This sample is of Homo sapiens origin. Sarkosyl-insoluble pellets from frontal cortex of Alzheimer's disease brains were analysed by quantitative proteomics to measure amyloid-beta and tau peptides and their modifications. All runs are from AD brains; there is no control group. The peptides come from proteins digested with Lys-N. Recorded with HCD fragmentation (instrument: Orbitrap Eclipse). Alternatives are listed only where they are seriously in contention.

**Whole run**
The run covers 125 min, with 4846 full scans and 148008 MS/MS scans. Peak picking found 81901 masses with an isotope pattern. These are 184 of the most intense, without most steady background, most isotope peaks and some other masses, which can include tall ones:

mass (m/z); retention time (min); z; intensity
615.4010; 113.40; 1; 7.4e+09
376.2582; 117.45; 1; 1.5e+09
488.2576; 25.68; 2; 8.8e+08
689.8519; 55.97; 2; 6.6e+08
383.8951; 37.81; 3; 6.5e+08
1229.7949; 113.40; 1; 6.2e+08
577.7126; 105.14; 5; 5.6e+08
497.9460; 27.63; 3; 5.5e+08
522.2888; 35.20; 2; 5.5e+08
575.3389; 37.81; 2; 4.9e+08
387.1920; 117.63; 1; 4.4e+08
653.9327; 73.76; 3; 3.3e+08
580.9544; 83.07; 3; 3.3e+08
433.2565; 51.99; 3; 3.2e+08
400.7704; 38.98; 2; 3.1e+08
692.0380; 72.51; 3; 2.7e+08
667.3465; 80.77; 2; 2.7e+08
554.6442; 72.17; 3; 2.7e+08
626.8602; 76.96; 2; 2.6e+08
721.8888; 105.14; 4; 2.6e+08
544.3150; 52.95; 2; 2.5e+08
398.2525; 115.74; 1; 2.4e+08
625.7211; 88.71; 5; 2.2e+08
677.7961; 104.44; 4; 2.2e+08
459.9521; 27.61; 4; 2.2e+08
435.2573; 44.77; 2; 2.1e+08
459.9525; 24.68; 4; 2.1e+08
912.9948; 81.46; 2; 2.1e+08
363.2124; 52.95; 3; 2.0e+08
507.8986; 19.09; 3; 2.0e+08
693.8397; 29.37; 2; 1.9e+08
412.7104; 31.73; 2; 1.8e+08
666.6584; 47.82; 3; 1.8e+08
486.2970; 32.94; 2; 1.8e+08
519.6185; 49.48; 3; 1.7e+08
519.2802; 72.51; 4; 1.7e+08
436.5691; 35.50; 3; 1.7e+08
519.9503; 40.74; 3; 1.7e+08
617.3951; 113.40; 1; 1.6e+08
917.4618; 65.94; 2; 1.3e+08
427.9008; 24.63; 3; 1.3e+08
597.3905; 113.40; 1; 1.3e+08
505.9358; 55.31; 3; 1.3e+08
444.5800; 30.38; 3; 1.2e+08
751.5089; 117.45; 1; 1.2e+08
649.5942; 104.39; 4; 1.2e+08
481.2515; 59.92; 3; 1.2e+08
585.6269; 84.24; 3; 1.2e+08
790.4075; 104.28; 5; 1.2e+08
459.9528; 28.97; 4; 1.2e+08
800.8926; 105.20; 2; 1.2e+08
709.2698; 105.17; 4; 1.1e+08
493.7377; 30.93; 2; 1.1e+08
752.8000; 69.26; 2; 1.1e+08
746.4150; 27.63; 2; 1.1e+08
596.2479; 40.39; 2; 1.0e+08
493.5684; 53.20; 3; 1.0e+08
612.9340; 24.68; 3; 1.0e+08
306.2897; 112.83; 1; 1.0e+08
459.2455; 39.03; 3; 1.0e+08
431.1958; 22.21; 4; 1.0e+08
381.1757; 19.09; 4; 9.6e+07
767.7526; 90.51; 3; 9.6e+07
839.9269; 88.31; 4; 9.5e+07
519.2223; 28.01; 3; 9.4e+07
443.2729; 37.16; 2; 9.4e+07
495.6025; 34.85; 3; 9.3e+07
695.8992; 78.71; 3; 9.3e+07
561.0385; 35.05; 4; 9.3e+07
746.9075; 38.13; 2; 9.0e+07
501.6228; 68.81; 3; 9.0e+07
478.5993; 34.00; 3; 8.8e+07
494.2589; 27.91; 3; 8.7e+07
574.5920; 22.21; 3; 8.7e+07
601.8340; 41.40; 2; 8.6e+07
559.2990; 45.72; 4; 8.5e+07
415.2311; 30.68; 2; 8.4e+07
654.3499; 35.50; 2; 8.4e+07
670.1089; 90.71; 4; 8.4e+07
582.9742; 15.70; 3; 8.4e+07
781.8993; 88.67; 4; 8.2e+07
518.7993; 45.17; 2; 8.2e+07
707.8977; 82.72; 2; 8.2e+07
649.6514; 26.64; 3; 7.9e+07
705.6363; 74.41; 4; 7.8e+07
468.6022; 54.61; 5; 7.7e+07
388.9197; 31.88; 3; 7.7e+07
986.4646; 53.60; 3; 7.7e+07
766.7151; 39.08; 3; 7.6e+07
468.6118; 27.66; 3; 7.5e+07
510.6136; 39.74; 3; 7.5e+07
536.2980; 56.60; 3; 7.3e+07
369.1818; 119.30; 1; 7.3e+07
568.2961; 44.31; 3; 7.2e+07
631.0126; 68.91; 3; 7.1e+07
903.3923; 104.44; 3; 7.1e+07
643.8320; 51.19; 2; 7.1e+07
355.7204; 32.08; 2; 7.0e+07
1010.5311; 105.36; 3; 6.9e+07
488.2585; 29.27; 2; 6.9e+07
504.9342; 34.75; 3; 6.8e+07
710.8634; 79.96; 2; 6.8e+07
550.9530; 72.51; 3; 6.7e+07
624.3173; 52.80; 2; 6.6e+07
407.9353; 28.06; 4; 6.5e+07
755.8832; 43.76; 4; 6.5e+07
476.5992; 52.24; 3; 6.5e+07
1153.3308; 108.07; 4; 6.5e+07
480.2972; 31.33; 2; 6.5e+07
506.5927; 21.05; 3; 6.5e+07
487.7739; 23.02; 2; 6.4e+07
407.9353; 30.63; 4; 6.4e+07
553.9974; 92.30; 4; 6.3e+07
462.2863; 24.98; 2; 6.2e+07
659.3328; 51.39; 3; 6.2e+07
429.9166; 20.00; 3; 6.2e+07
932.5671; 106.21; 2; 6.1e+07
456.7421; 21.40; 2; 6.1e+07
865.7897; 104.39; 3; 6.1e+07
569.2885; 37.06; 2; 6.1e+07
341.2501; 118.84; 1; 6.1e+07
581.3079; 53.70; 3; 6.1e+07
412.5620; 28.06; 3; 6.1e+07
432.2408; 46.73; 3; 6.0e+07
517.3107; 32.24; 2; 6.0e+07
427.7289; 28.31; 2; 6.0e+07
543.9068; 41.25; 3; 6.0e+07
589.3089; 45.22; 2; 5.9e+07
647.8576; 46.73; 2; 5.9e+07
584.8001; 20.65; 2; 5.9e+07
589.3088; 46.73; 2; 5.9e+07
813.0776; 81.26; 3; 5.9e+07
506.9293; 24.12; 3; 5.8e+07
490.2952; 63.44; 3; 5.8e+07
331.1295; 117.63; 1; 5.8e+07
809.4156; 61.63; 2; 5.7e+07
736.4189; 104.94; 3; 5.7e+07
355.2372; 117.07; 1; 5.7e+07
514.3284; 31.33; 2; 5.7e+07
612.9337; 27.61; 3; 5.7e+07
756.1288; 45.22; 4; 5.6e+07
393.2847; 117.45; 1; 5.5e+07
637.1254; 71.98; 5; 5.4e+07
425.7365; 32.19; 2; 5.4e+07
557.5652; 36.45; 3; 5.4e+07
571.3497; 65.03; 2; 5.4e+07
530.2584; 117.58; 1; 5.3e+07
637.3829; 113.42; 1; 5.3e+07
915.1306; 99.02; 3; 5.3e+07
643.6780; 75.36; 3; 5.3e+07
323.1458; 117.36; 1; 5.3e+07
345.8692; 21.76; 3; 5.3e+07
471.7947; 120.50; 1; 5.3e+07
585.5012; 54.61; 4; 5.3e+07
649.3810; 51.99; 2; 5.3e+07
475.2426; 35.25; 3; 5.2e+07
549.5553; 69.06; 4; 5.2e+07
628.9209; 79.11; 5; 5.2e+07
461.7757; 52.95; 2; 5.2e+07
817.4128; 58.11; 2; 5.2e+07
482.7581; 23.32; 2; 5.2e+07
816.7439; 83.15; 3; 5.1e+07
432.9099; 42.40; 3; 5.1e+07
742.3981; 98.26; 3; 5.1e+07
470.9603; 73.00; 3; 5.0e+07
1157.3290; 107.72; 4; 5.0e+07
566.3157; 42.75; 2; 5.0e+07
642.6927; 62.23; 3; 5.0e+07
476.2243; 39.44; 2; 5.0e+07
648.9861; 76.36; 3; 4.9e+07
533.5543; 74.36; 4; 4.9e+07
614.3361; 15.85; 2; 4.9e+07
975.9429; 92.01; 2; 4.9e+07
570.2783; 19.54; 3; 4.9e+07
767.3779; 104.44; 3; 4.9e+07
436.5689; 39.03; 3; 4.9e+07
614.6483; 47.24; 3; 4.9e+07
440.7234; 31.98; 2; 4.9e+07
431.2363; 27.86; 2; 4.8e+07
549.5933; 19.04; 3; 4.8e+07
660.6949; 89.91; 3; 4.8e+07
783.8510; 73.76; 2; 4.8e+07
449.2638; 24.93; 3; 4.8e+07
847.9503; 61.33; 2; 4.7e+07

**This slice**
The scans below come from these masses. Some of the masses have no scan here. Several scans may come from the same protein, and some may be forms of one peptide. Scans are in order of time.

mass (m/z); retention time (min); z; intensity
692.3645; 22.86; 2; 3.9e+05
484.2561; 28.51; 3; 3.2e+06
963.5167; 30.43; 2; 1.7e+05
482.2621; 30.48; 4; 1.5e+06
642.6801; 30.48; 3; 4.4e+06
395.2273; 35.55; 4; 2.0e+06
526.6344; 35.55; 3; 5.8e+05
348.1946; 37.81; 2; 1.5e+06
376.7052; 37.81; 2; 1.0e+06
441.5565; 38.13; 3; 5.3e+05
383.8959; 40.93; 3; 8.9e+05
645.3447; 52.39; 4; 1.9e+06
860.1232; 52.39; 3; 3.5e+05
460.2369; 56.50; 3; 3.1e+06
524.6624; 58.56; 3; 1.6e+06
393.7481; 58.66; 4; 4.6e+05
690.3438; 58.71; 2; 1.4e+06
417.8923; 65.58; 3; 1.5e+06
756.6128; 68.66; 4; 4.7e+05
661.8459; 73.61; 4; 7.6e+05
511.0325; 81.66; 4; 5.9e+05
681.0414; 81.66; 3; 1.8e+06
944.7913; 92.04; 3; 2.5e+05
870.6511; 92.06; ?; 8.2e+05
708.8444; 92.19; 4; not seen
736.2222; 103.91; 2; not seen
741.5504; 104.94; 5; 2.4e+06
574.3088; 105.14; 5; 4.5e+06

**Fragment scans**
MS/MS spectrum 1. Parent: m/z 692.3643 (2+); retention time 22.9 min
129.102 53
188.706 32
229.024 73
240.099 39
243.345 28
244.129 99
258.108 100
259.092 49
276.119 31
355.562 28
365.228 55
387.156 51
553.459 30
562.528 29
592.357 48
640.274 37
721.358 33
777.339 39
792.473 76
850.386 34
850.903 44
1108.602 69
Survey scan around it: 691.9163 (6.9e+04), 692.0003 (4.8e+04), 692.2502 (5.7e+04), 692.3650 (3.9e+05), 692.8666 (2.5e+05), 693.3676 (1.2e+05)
Ion assignments: 276.119: y_2 +QE, 365.228: b_3 +KHV, 592.357: b_5 +VQ, 792.473: b_7 +SI, 1108.602: b_10 +STQ, 258.108: y_2-H2O, 259.092: y_2-NH3
Top candidate: KHVVQSISTQQE
Probability correct: 0.90

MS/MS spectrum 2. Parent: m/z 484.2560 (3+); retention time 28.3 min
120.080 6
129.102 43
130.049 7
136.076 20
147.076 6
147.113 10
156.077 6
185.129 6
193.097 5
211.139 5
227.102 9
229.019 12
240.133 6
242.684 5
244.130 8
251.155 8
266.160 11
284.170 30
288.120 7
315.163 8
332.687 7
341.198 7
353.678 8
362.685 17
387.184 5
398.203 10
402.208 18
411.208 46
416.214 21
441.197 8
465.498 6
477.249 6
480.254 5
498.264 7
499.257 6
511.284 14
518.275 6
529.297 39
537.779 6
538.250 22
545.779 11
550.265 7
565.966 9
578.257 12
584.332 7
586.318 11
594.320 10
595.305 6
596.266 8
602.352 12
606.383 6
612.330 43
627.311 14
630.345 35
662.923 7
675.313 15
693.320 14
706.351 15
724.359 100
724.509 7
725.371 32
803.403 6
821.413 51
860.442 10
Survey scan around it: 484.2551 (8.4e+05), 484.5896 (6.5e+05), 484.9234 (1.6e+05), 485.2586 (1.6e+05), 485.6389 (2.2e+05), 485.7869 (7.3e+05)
Ion assignments: 147.113: y_1 +K, 284.170: y_2 +H, 498.264: y_4 +VD, 627.311: y_5 +E, 724.359: y_6 +P, 362.685: y_6++, 821.413: y_7 +P, 411.208: y_7++, 518.275: y_9++ +LT, 315.163: b_3 +KAD, 416.214: b_4 +T, 529.297: b_5 +L, 630.345: b_6 +T, 477.249: b_9++ +PPE, 129.102: y_1-H2O, 266.160: y_2-H2O, 480.254: y_4-H2O, 706.351: y_6-H2O, 353.678: y_6-H2O++, 803.403: y_7-H2O, 402.208: y_7-H2O++, 398.203: b_4-H2O, 511.284: b_5-H2O, 612.330: b_6-H2O, 602.352: a_6, 227.102: int PE, 288.120: int ADT, 441.197: int PEVD, 538.250: int PPEVD, 578.257: int PEVDH
Top candidate: KADTLTPPEVDHK
Probability correct: 0.99

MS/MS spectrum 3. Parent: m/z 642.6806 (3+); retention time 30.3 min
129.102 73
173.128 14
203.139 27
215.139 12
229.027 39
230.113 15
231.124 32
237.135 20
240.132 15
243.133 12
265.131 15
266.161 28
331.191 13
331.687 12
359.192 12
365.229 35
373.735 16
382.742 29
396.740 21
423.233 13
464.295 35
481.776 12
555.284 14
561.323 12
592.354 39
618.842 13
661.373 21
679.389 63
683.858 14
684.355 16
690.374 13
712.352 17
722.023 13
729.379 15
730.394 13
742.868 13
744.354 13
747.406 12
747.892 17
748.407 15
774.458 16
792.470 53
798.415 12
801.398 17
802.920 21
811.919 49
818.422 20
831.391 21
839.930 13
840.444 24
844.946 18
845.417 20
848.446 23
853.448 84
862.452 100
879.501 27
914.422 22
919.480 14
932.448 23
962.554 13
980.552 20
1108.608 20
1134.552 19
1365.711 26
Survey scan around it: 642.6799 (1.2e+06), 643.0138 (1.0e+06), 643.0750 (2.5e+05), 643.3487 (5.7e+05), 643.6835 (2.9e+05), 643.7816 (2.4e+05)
Relative to scan 1, the neutral mass is about 542.31 Da heavier. Shared peaks include scan 1's b_3, b_5, b_7 and b_10. Shifted by that mass: that scan's y_2 to 818.422 (y_7 here).
Ion assignments: 203.139: y_2 +IA, 561.323: y_5 +KET, 818.422: y_7 +QE, 1134.552: y_10 +STQ, 266.161: b_2 +KH, 365.229: b_3 +V, 464.295: b_4 +V, 592.354: b_5 +Q, 679.389: b_6 +S, 792.470: b_7 +I, 396.740: b_7++, 879.501: b_8 +S, 980.552: b_9 +T, 1108.608: b_10 +Q, 618.842: b_11++ +Q, 1365.711: b_12 +E, 747.406: b_13++ +K, 862.452: b_15++ +ET, 801.398: y_7-NH3, 661.373: b_6-H2O, 331.191: b_6-H2O++, 331.687: b_6-NH3++, 774.458: b_7-H2O, 481.776: b_9-H2O++, 802.920: b_14-H2O++, 853.448: b_15-H2O++, 215.139: int TI, 230.113: int TQ, 237.135: int HV, 359.192: int KET
Top candidate: KHVVQSISTQQEKETIA
Probability correct: 0.99

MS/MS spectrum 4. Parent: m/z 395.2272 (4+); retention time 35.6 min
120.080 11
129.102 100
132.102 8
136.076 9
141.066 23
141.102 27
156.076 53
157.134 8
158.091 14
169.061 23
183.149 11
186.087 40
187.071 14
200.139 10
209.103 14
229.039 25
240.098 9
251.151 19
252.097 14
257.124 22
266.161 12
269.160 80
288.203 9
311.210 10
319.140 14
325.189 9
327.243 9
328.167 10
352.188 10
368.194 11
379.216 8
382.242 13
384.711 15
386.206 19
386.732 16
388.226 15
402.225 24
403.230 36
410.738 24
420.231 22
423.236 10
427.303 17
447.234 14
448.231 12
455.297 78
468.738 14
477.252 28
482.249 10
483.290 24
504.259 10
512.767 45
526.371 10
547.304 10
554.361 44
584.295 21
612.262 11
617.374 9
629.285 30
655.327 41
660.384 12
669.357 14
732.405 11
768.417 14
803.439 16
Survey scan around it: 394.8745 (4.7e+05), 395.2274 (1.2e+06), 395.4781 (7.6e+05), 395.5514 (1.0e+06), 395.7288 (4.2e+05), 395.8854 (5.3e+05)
Ion assignments: 156.076: y_1 +H, 319.140: y_2 +Y, 447.234: y_3 +K, 584.295: y_4 +H, 655.327: y_5 +A, 328.167: y_5++, 768.417: y_6 +L, 384.711: y_6++, 420.231: y_7++ +A, 477.252: y_8++ +N, 512.767: y_9++ +A, 327.243: b_3 +KVV, 455.297: b_5 +AG, 554.361: b_6 +V, 468.738: y_8-NH3++, 504.259: y_9-NH3++, 427.303: a_5, 526.371: a_6, 257.124: int ANA, 136.076: imm. Y
Top candidate: KVVAGVANALAHKYH
Probability correct: 0.99

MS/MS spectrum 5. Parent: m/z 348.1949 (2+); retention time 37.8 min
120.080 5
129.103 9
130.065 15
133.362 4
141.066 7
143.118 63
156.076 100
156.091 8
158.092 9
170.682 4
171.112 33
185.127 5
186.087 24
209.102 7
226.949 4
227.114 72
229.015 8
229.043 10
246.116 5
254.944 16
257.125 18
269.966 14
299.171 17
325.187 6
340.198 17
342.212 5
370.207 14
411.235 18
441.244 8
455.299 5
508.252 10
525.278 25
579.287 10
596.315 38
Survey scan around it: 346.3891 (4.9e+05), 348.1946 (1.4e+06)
Ion assignments: 156.076: y_1 +H, 227.114: y_2 +A, 340.198: y_3 +L, 411.235: y_4 +A, 525.278: y_5 +N, 596.315: y_6 +A, 171.112: b_2 +VA, 209.102: y_2-H2O, 508.252: y_5-NH3, 579.287: y_6-NH3, 143.118: a_2, 158.092: int AN-CO, 185.127: int AL, 186.087: int AN, 257.125: int ANA, 299.171: int NAL, 370.207: int ANAL
Top candidate: VANALAH
Probability correct: 0.98

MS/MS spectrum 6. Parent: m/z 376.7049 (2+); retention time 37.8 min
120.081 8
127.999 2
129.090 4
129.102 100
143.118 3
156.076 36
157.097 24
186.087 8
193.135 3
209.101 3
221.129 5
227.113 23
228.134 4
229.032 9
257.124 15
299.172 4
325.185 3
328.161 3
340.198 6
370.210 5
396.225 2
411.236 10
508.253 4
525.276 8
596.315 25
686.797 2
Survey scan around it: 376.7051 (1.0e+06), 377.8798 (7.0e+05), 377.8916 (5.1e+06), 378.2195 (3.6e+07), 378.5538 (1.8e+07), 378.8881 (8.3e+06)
Relative to scan 5, the neutral mass is about 57.02 Da heavier. The two peak together, so the shorter may have broken off the longer in the ion source. The peaks in common include that scan's y_1, y_2, y_3, y_4, y_5 and y_6. Shifted by that mass: scan 5's b_2 to 228.134 (b_3 here).
Ion assignments: 156.076: y_1 +H, 227.113: y_2 +A, 340.198: y_3 +L, 411.236: y_4 +A, 525.276: y_5 +N, 596.315: y_6 +A, 157.097: b_2 +GV, 228.134: b_3 +A, 209.101: y_2-H2O, 508.253: y_5-NH3, 129.102: a_2, 186.087: int AN, 257.124: int ANA, 299.172: int NAL, 370.210: int ANAL
Top candidate: GVANALAH
Probability correct: 0.99

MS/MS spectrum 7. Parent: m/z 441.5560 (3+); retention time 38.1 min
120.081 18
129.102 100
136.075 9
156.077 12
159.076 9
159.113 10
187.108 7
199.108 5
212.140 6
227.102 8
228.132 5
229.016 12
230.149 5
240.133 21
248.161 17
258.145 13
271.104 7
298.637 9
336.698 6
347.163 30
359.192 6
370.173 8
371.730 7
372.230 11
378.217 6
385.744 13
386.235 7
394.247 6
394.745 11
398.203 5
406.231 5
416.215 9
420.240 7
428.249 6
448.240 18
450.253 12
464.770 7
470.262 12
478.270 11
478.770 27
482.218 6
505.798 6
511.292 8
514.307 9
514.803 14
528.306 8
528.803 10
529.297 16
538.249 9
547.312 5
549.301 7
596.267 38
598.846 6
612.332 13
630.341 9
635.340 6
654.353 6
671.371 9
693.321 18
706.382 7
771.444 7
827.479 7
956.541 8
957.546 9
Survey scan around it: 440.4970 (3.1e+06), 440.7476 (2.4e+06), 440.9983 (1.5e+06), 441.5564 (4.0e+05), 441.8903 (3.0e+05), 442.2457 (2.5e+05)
Compared with scan 2, the neutral mass is about 128.10 Da lighter. The peaks in common include that scan's b_4, b_5 and b_6. Shifted by that mass, divided by the ion's charge: scan 2's y_4 to 370.173 (y_3 here), y_6 to 596.267 (y_5 here), y_6++ to 298.637 (y_5++ here), y_7 to 693.321 (y_6 here), y_7++ to 347.163 (y_6++ here).
Ion assignments: 156.077: y_1 +H, 271.104: y_2 +D, 370.173: y_3 +V, 596.267: y_5 +PE, 298.637: y_5++, 693.321: y_6 +P, 347.163: y_6++, 416.215: b_4, 529.297: b_5 +L, 630.341: b_6 +T, 398.203: b_4-H2O, 511.292: b_5-H2O, 612.332: b_6-H2O, 538.249: int PPEVD
Top candidate: KADTLTPPEVDH
Probability correct: 0.99

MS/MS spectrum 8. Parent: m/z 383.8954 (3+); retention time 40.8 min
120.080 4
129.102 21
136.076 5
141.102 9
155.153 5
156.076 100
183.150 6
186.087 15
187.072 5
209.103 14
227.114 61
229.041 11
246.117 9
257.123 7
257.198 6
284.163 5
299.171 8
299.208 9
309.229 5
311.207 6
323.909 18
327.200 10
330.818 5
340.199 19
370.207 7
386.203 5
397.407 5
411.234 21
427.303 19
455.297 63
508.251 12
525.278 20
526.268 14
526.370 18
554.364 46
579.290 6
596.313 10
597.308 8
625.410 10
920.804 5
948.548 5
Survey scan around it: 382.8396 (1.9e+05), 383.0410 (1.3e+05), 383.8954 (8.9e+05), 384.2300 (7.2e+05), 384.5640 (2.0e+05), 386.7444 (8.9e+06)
Relative to scan 6, this peptide measures about 397.27 Da heavier. The peaks in common include scan 6's y_1, y_2, y_3, y_4, y_5 and y_6. Moved by the same mass: scan 6's b_2 to 554.364 (b_6 here), b_3 to 625.410 (b_7 here).
Ion assignments: 156.076: y_1 +H, 227.114: y_2 +A, 340.199: y_3 +L, 411.234: y_4 +A, 525.278: y_5 +N, 596.313: y_6 +A, 455.297: b_5, 554.364: b_6 +V, 625.410: b_7 +A, 209.103: y_2-H2O, 508.251: y_5-NH3, 579.290: y_6-NH3, 309.229: b_3-H2O, 427.303: a_5, 526.370: a_6, 186.087: int AN, 257.123: int ANA, 299.171: int NAL, 327.200: int VVAG, 370.207: int ANAL
Top candidate: KVVAGVANALAH
Probability correct: 0.99

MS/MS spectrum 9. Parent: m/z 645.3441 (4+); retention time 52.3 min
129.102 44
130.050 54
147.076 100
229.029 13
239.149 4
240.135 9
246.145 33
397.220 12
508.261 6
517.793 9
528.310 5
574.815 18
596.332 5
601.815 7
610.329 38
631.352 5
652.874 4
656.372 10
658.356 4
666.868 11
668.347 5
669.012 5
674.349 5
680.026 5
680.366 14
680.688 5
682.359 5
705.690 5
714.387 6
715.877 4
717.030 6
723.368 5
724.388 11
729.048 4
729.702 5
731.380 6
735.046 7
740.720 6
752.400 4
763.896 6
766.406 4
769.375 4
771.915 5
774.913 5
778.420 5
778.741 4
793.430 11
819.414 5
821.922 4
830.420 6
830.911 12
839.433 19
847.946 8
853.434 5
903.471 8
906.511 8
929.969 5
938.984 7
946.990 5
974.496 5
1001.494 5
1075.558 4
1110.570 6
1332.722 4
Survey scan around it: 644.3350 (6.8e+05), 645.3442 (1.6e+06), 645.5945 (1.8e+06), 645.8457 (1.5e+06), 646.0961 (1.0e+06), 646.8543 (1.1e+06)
Ion assignments: 147.076: y_1 +Q, 246.145: y_2 +V, 680.366: y_12++, 715.877: y_13++ +A, 528.310: b_5, 656.372: b_6 +Q, 793.430: b_7 +H, 397.220: b_7++, 906.511: b_8 +I, 517.793: b_9++ +Q, 574.815: b_10++ +N, 610.329: b_11++ +A, 1332.722: b_12 +I, 666.868: b_12++, 724.388: b_13++ +D, 774.913: b_14++ +T, 839.433: b_15++ +E, 903.471: b_16++ +K, 946.990: b_17++ +S, 674.349: b_18+++ +Q, 717.030: b_19+++ +Q, 1110.570: b_20++ +A, 740.720: b_20+++, 778.420: b_21+++ +L, 130.050: y_1-NH3, 763.896: y_14-H2O++, 239.149: b_2-H2O, 240.135: b_2-NH3, 601.815: b_11-NH3++, 658.356: b_12-NH3++, 766.406: b_14-NH3++, 830.420: b_15-H2O++, 830.911: b_15-NH3++
Top candidate: KQASIQHIQNAIDTEKSQQALVQ
Probability correct: 0.99

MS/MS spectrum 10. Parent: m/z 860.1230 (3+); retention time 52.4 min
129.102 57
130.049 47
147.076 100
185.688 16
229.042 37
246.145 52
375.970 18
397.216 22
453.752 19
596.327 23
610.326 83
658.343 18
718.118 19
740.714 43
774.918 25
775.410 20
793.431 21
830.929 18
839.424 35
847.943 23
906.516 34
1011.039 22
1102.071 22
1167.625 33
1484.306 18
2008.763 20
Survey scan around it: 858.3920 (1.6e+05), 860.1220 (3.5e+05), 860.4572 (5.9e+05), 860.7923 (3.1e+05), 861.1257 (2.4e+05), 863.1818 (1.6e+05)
The same neutral mass as scan 9, in a different charge state and at about the same time. Shared peaks include that scan's b_7, b_7++, b_8, b_11++, b_14++, b_15++, y_1 and y_2.
Ion assignments: 147.076: y_1 +Q, 246.145: y_2 +V, 793.431: b_7, 397.216: b_7++, 906.516: b_8 +I, 610.326: b_11++ +QNA, 774.918: b_14++ +IDT, 839.424: b_15++ +E, 1011.039: b_18++ +KSQ, 130.049: y_1-NH3, 775.410: b_7-H2O, 830.929: b_15-NH3++, 1102.071: b_20-NH3++
Top candidate: KQASIQHIQNAIDTEKSQQALVQ
Probability correct: 0.90

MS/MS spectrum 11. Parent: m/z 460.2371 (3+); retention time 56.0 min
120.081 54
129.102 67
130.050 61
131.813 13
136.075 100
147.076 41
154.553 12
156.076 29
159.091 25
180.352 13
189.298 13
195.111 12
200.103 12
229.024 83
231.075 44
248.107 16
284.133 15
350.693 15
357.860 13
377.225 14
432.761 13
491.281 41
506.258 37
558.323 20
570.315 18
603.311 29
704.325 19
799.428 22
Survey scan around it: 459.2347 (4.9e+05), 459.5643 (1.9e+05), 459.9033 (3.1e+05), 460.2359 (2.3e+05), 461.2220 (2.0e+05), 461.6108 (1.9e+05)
Ion assignments: 147.076: y_1 +Q, 506.258: b_4, 603.311: b_5 +P, 350.693: b_6++ +P, 799.428: b_7 +V, 130.050: y_1-NH3, 377.225: a_3, 195.111: int PP, 200.103: int QA, 120.081: imm. F, 136.075: imm. Y
Top candidate: KEFTPPVQAAYQ
Probability correct: 0.90

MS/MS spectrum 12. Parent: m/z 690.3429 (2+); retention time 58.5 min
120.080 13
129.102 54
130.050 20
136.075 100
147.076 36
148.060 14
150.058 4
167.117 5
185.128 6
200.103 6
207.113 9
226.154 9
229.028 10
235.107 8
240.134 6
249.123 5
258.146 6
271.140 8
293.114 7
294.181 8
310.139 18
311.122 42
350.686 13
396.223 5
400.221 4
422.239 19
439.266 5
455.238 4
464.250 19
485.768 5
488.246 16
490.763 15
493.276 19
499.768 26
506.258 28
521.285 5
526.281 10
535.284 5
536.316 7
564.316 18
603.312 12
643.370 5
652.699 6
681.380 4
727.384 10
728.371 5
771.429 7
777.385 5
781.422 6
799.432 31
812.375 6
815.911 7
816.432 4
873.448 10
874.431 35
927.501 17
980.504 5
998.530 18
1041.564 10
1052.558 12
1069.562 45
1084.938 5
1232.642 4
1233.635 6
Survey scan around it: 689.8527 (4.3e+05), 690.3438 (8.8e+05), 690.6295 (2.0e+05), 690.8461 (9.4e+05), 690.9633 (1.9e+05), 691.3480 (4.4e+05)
Relative to scan 11, this peptide measures about 0.98 Da heavier. The peaks in common include scan 11's b_4, b_5, b_6++ and b_7. Moved by the same mass: that scan's y_1 to 148.060.
Ion assignments: 148.060: y_1 +Q(deam), 311.122: y_2 +Y, 777.385: y_7, 874.431: y_8 +P, 258.146: b_2 +KE, 506.258: b_4 +FT, 603.312: b_5 +P, 350.686: b_6++ +P, 799.432: b_7 +V, 400.221: b_7++, 927.501: b_8 +Q, 464.250: b_8++, 998.530: b_9 +A, 499.768: b_9++, 1069.562: b_10 +A, 535.284: b_10++, 1232.642: b_11 +Y, 130.050: y_1-H2O, 293.114: y_2-H2O, 240.134: b_2-H2O, 488.246: b_4-H2O, 781.422: b_7-H2O, 455.238: b_8-H2O++, 490.763: b_9-H2O++, 526.281: b_10-H2O++, 200.103: int QA, 207.113: int AY-CO, 235.107: int AY, 249.123: int FT, 271.140: int QAA, 294.181: int PPV, 396.223: int PVQA, 422.239: int PPVQ, 493.276: int PPVQA, 564.316: int PPVQAA, 120.080: imm. F, 136.075: imm. Y, 1233.635: b_11 isotope
Top candidate: KEFTPPVQAAYQ(deam)
Probability correct: 0.85
Alternatives: KEFTPPVQAAYQ at M+1 0.10
The extra dalton could be deamidation or an isotope peak.

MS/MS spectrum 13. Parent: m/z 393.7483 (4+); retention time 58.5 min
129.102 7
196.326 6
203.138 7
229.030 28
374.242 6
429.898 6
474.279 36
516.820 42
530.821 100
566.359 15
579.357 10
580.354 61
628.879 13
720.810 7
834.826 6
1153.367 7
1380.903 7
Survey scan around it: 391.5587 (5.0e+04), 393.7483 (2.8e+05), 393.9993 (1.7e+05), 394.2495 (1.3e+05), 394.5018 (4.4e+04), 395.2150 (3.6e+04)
Ion assignments: 203.138: y_2 +LA, 474.279: b_8++, 530.821: b_9++ +I, 580.354: b_10++ +V, 628.879: b_11++ +P
Top candidate: KALHQRVNIVPILA
Probability correct: 0.90

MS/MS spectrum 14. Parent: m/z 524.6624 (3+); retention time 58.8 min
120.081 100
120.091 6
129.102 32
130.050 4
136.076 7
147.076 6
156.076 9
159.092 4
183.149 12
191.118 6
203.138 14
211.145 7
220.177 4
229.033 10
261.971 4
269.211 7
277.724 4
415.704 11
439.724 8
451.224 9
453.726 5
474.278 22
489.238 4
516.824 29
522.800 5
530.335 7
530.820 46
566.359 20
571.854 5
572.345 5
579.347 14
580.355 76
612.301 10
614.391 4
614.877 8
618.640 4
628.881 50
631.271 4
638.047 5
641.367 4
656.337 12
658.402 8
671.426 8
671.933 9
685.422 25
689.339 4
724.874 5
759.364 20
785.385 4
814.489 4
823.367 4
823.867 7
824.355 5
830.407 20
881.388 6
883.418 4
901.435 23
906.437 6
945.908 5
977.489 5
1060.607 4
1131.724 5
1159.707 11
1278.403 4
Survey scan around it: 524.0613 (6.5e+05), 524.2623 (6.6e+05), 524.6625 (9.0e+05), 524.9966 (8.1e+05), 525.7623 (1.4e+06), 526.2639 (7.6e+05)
Same neutral mass as scan 13, at another charge and at about the same time. Recurring here: that scan's b_8++, b_9++, b_10++, b_11++ and y_2.
Ion assignments: 203.138: y_2 +LA, 474.278: b_8++, 530.820: b_9++ +I, 1159.707: b_10 +V, 580.355: b_10++, 628.881: b_11++ +P, 685.422: b_12++ +I
Top candidate: KALHQRVNIVPILA
Probability correct: 0.90

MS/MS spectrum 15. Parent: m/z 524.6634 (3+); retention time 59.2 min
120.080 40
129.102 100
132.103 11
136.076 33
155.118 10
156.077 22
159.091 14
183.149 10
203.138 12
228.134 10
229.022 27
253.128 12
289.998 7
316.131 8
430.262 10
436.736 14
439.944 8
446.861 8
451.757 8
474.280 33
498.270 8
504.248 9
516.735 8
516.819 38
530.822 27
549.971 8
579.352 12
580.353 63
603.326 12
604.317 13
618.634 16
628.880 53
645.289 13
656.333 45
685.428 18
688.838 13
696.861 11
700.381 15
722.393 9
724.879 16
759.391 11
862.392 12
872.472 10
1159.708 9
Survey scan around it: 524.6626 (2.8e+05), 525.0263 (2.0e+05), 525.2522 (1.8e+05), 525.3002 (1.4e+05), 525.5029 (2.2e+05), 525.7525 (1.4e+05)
Same precursor as scan 14 and at about the same time. The peaks in common include scan 14's b_8++, b_9++, b_10, b_10++, b_11++, b_12++ and y_2.
Ion assignments: 203.138: y_2 +LA, 474.280: b_8++, 530.822: b_9++ +I, 1159.708: b_10 +V, 580.353: b_10++, 628.880: b_11++ +P, 685.428: b_12++ +I
Top candidate: KALHQRVNIVPILA
Probability correct: 0.90

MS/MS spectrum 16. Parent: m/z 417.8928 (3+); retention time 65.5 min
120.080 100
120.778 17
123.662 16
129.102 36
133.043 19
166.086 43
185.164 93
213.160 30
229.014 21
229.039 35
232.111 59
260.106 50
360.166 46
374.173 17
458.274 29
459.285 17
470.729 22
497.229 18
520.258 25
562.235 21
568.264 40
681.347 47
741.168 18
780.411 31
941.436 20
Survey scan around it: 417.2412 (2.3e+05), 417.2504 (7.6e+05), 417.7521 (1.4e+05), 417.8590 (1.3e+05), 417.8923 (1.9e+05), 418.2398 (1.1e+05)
Ion assignments: 360.166: y_3 +HFG, 497.229: y_4 +H, 568.264: y_5 +A, 681.347: y_6 +L, 780.411: y_7 +V, 470.729: y_8++ +C(cam), 520.258: y_9++ +V, 213.160: b_2 +VL, 185.164: a_2, 232.111: int VC(cam)-CO, 260.106: int VC(cam), 120.080: imm. F, 133.043: imm. C(cam)
Top candidate: VLVC(cam)VLAHHFG
Probability correct: 0.99

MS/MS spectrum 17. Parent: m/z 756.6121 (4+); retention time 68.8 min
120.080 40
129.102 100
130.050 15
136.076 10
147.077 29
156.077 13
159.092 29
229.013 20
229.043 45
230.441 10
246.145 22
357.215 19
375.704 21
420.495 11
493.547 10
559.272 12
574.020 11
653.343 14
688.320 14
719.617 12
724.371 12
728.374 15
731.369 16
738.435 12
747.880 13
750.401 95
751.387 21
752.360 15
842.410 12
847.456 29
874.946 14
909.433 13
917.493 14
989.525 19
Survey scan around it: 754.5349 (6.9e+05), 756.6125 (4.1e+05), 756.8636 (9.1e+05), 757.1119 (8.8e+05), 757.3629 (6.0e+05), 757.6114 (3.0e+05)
Ion assignments: 653.343: y_5, 750.401: y_6 +P, 375.704: y_6++, 751.387: y_13++, 357.215: b_3 +KLD, 752.360: parent-NH3++++, 120.080: imm. F, 136.076: imm. Y
Top candidate: KLDPYDSSEDDKEYVGFATLPNQVHR
Probability correct: 0.60
Alternatives: another sequence or form 0.40

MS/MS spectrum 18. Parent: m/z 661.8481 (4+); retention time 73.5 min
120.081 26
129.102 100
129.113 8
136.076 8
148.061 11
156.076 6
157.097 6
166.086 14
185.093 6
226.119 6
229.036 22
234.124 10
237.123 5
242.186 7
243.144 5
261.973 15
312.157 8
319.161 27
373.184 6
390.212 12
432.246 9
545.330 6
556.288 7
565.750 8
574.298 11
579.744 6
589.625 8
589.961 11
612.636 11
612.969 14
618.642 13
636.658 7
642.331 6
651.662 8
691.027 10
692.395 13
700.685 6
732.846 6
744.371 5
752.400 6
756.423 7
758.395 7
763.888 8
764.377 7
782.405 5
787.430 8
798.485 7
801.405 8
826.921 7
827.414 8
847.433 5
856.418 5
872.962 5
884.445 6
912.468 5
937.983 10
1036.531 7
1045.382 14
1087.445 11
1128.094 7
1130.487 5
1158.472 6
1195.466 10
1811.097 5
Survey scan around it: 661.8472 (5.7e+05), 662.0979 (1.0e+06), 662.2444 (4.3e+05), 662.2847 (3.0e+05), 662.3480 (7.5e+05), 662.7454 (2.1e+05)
Ion assignments: 319.161: y_3 +KGD, 432.246: y_4 +I, 545.330: y_5 +L, 692.395: y_6 +F, 937.983: y_17++, 691.027: y_19+++ +PV, 1128.094: y_21++ +PS, 752.400: y_21+++, 801.405: y_22+++ +F, 243.144: b_2 +KN, 390.212: b_3 +F, 574.298: b_5 +PS, 758.395: b_14++, 826.921: b_15++ +H, 589.625: b_16+++ +N, 618.642: b_17+++ +S, 651.662: b_18+++ +V, 700.685: b_19+++ +F, 226.119: b_2-NH3, 373.184: b_3-NH3, 556.288: b_5-H2O, 312.157: int PVD, 120.081: imm. F, 129.113: imm. R, 589.961: b_16+++ isotope
Top candidate: KNFPSPVDAAFRQGHNSVFLIKGD
Probability correct: 0.99

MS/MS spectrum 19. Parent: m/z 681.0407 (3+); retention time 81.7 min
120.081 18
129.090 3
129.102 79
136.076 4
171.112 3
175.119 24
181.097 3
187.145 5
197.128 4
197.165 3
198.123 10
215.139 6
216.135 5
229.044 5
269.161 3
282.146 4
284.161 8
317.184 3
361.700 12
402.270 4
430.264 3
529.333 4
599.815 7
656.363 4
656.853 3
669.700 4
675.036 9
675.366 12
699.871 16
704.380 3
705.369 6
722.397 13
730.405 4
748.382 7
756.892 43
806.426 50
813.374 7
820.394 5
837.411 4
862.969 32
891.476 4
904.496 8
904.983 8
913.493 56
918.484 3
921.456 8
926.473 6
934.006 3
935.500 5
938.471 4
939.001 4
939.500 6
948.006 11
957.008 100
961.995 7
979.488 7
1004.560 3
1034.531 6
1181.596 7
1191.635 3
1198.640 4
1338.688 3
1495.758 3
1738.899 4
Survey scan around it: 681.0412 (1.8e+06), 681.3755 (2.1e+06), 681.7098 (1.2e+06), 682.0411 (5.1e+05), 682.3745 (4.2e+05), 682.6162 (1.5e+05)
Ion assignments: 175.119: y_1 +R, 722.397: y_5, 361.700: y_5++, 837.411: y_6 +D, 938.471: y_7 +T, 1198.640: y_9 +FL, 599.815: y_9++, 656.363: y_10++ +L, 699.871: y_11++ +S, 756.892: y_12++ +N, 806.426: y_13++ +V, 862.969: y_14++ +L, 913.493: y_15++ +T, 957.008: y_16++ +S, 216.135: b_2 +KS, 317.184: b_3 +T, 430.264: b_4 +L, 529.333: b_5 +V, 730.405: b_7 +NS, 934.006: b_16++, 704.380: y_5-H2O, 705.369: y_5-NH3, 820.394: y_6-NH3, 921.456: y_7-NH3, 1034.531: y_8-NH3, 1181.596: y_9-NH3, 1495.758: y_12-NH3, 748.382: y_12-NH3++, 904.496: y_15-H2O++, 904.983: y_15-NH3++, 948.006: y_16-H2O++, 198.123: b_2-H2O, 402.270: a_4, 675.036: parent-H2O+++, 675.366: parent-NH3+++, 187.145: int TL-CO, 197.128: int TL-H2O, 215.139: int TL, 120.081: imm. F, 136.076: imm. Y
Top candidate: KSTLVNSLFLTDLYRDR
Probability correct: 0.99

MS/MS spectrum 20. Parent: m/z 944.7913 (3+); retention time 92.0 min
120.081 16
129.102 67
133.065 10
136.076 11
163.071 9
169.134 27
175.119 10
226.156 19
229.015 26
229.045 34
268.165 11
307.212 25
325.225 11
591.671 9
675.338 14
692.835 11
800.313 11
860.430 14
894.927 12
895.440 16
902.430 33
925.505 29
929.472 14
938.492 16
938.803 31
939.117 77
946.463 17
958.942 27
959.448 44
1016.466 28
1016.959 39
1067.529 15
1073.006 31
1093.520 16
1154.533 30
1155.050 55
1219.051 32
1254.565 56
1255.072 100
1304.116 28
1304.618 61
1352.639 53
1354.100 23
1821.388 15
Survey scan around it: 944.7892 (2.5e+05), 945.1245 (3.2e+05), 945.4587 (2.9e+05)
Ion assignments: 175.119: y_1 +R, 675.338: y_6, 946.463: y_8 +RD, 1093.520: y_9 +F, 692.835: y_11++ +QY, 894.927: y_14++ +QFE, 958.942: y_15++ +Q, 1016.466: y_16++ +D, 1073.006: y_17++ +I, 1154.533: y_18++ +Y, 1219.051: y_19++ +E, 1254.565: y_20++ +A, 1304.116: y_21++ +V, 1352.639: y_22++ +P, 226.156: b_2 +KP, 325.225: b_3 +V, 307.212: b_3-H2O, 938.803: parent-H2O+++, 939.117: parent-NH3+++, 268.165: int PVA, 120.081: imm. F, 136.076: imm. Y, 959.448: y_15++ isotope, 1016.959: y_16++ isotope, 1255.072: y_20++ isotope, 1304.618: y_21++ isotope
Top candidate: KPVAEYIDQQFEQYFRDESGLNR
Probability correct: 0.99

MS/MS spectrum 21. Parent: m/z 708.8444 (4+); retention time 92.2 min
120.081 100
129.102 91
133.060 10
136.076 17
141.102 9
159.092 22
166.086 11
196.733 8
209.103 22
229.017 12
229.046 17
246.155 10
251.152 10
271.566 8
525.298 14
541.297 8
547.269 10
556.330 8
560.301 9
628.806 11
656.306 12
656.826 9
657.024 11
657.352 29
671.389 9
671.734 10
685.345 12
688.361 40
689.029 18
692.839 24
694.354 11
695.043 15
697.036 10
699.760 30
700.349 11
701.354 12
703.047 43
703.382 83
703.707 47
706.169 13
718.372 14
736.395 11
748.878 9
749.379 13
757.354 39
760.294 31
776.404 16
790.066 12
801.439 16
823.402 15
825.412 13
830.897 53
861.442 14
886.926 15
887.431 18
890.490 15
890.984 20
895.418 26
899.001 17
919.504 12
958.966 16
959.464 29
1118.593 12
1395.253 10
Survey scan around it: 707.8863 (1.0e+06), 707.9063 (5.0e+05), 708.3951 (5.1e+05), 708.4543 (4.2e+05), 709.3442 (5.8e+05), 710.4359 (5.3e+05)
Ion assignments: 547.269: y_9++, 628.806: y_10++ +Y, 692.839: y_11++ +Q, 757.354: y_12++ +E, 830.897: y_13++ +F, 958.966: y_15++ +QQ, 525.298: b_5, 688.361: b_6 +Y, 801.439: b_7 +I, 120.081: imm. F, 136.076: imm. Y, 959.464: y_15++ isotope
Top candidate: KPVAEYIDQQFEQYFRDESGLNR
Probability correct: 0.90

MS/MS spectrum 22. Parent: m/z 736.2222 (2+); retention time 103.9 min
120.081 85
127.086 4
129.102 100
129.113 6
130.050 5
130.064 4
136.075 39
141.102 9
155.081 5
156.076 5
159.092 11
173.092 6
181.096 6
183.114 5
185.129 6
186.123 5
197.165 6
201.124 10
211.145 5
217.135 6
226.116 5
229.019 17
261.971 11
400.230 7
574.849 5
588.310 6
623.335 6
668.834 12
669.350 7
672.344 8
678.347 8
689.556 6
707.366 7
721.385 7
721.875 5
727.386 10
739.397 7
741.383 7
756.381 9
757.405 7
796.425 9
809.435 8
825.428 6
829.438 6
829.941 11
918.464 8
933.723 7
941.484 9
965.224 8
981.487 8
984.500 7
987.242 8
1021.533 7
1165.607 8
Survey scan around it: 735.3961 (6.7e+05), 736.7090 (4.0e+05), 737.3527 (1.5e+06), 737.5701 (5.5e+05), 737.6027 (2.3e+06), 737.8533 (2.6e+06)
Ion assignments: nothing assigned
Top candidate: no confident match

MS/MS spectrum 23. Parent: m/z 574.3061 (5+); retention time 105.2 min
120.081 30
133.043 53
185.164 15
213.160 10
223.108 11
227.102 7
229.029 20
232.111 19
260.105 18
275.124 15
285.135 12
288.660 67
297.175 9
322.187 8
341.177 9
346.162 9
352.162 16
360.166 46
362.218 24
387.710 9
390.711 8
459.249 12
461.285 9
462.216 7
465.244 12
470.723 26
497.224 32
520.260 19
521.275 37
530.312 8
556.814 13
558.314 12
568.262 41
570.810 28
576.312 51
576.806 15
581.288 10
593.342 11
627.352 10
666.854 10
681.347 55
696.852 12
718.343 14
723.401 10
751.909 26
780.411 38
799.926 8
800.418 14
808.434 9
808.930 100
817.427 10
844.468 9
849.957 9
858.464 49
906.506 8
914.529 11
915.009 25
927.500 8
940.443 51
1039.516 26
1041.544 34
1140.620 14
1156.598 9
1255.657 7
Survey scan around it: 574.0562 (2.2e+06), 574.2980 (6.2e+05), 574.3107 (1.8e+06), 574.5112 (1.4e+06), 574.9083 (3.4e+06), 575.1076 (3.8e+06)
Ion assignments: nothing assigned
Top candidate: none found

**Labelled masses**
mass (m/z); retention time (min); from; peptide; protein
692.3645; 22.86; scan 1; KHVVQSISTQQE; ATP5PB
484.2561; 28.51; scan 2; KADTLTPPEVDHK; SEPTIN4
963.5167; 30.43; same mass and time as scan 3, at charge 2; KHVVQSISTQQEKETIA; ATP5PB
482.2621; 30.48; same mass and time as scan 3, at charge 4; KHVVQSISTQQEKETIA; ATP5PB
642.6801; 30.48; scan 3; KHVVQSISTQQEKETIA; ATP5PB
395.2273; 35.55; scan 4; KVVAGVANALAHKYH; HBB (or a close relative)
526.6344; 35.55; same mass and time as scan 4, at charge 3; KVVAGVANALAHKYH; HBB (or a close relative)
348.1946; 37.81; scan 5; VANALAH; HBB (or a close relative)
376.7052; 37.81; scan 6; GVANALAH; HBB (or a close relative)
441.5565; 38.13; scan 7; KADTLTPPEVDH; SEPTIN4
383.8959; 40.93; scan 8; KVVAGVANALAH; HBB (or a close relative)
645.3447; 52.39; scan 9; KQASIQHIQNAIDTEKSQQALVQ; ATP5PB
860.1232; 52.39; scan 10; KQASIQHIQNAIDTEKSQQALVQ; ATP5PB
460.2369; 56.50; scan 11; KEFTPPVQAAYQ; HBB (or a close relative)
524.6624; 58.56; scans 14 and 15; KALHQRVNIVPILA; SEPTIN4
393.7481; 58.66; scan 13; KALHQRVNIVPILA; SEPTIN4
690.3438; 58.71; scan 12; KEFTPPVQAAYQ(deam); HBB (or a close relative)
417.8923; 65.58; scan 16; VLVC(cam)VLAHHFG; HBB (or a close relative)
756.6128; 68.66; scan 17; KLDPYDSSEDDKEYVGFATLPNQVHR (uncertain); SEPTIN4, if the peptide is right
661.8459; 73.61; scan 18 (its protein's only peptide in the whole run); KNFPSPVDAAFRQGHNSVFLIKGD; HPX (rests on one peptide)
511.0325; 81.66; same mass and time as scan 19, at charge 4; KSTLVNSLFLTDLYRDR; SEPTIN4
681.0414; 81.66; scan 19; KSTLVNSLFLTDLYRDR; SEPTIN4
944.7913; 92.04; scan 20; KPVAEYIDQQFEQYFRDESGLNR; SEPTIN4
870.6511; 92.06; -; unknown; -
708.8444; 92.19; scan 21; KPVAEYIDQQFEQYFRDESGLNR; SEPTIN4
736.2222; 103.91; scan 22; unknown; -
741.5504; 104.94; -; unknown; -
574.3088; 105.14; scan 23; unknown; -

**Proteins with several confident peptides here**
- Scans 1, 3, 9 and 10: 3 peptides of ATP synthase peripheral stalk subunit b, mitochondrial (ATP5PB, P24539). These scans cover residues 139-161 and 221-237 of its 256 residues.
- Scans 2, 7, 13, 14, 15, 19, 20 and 21: 5 peptides of Septin-4 (SEPTIN4, O43236). These scans cover residues 157-173, 223-245 and 276-302 of its 478 residues. Scan 17 may belong here too.
- Scans 4, 5, 6, 8, 11, 12 and 16: 6 peptides of Hemoglobin subunit beta (HBB, P68871). These scans cover residues 110-147 of its 147 residues. 4 of the peptides could also come from a close relative.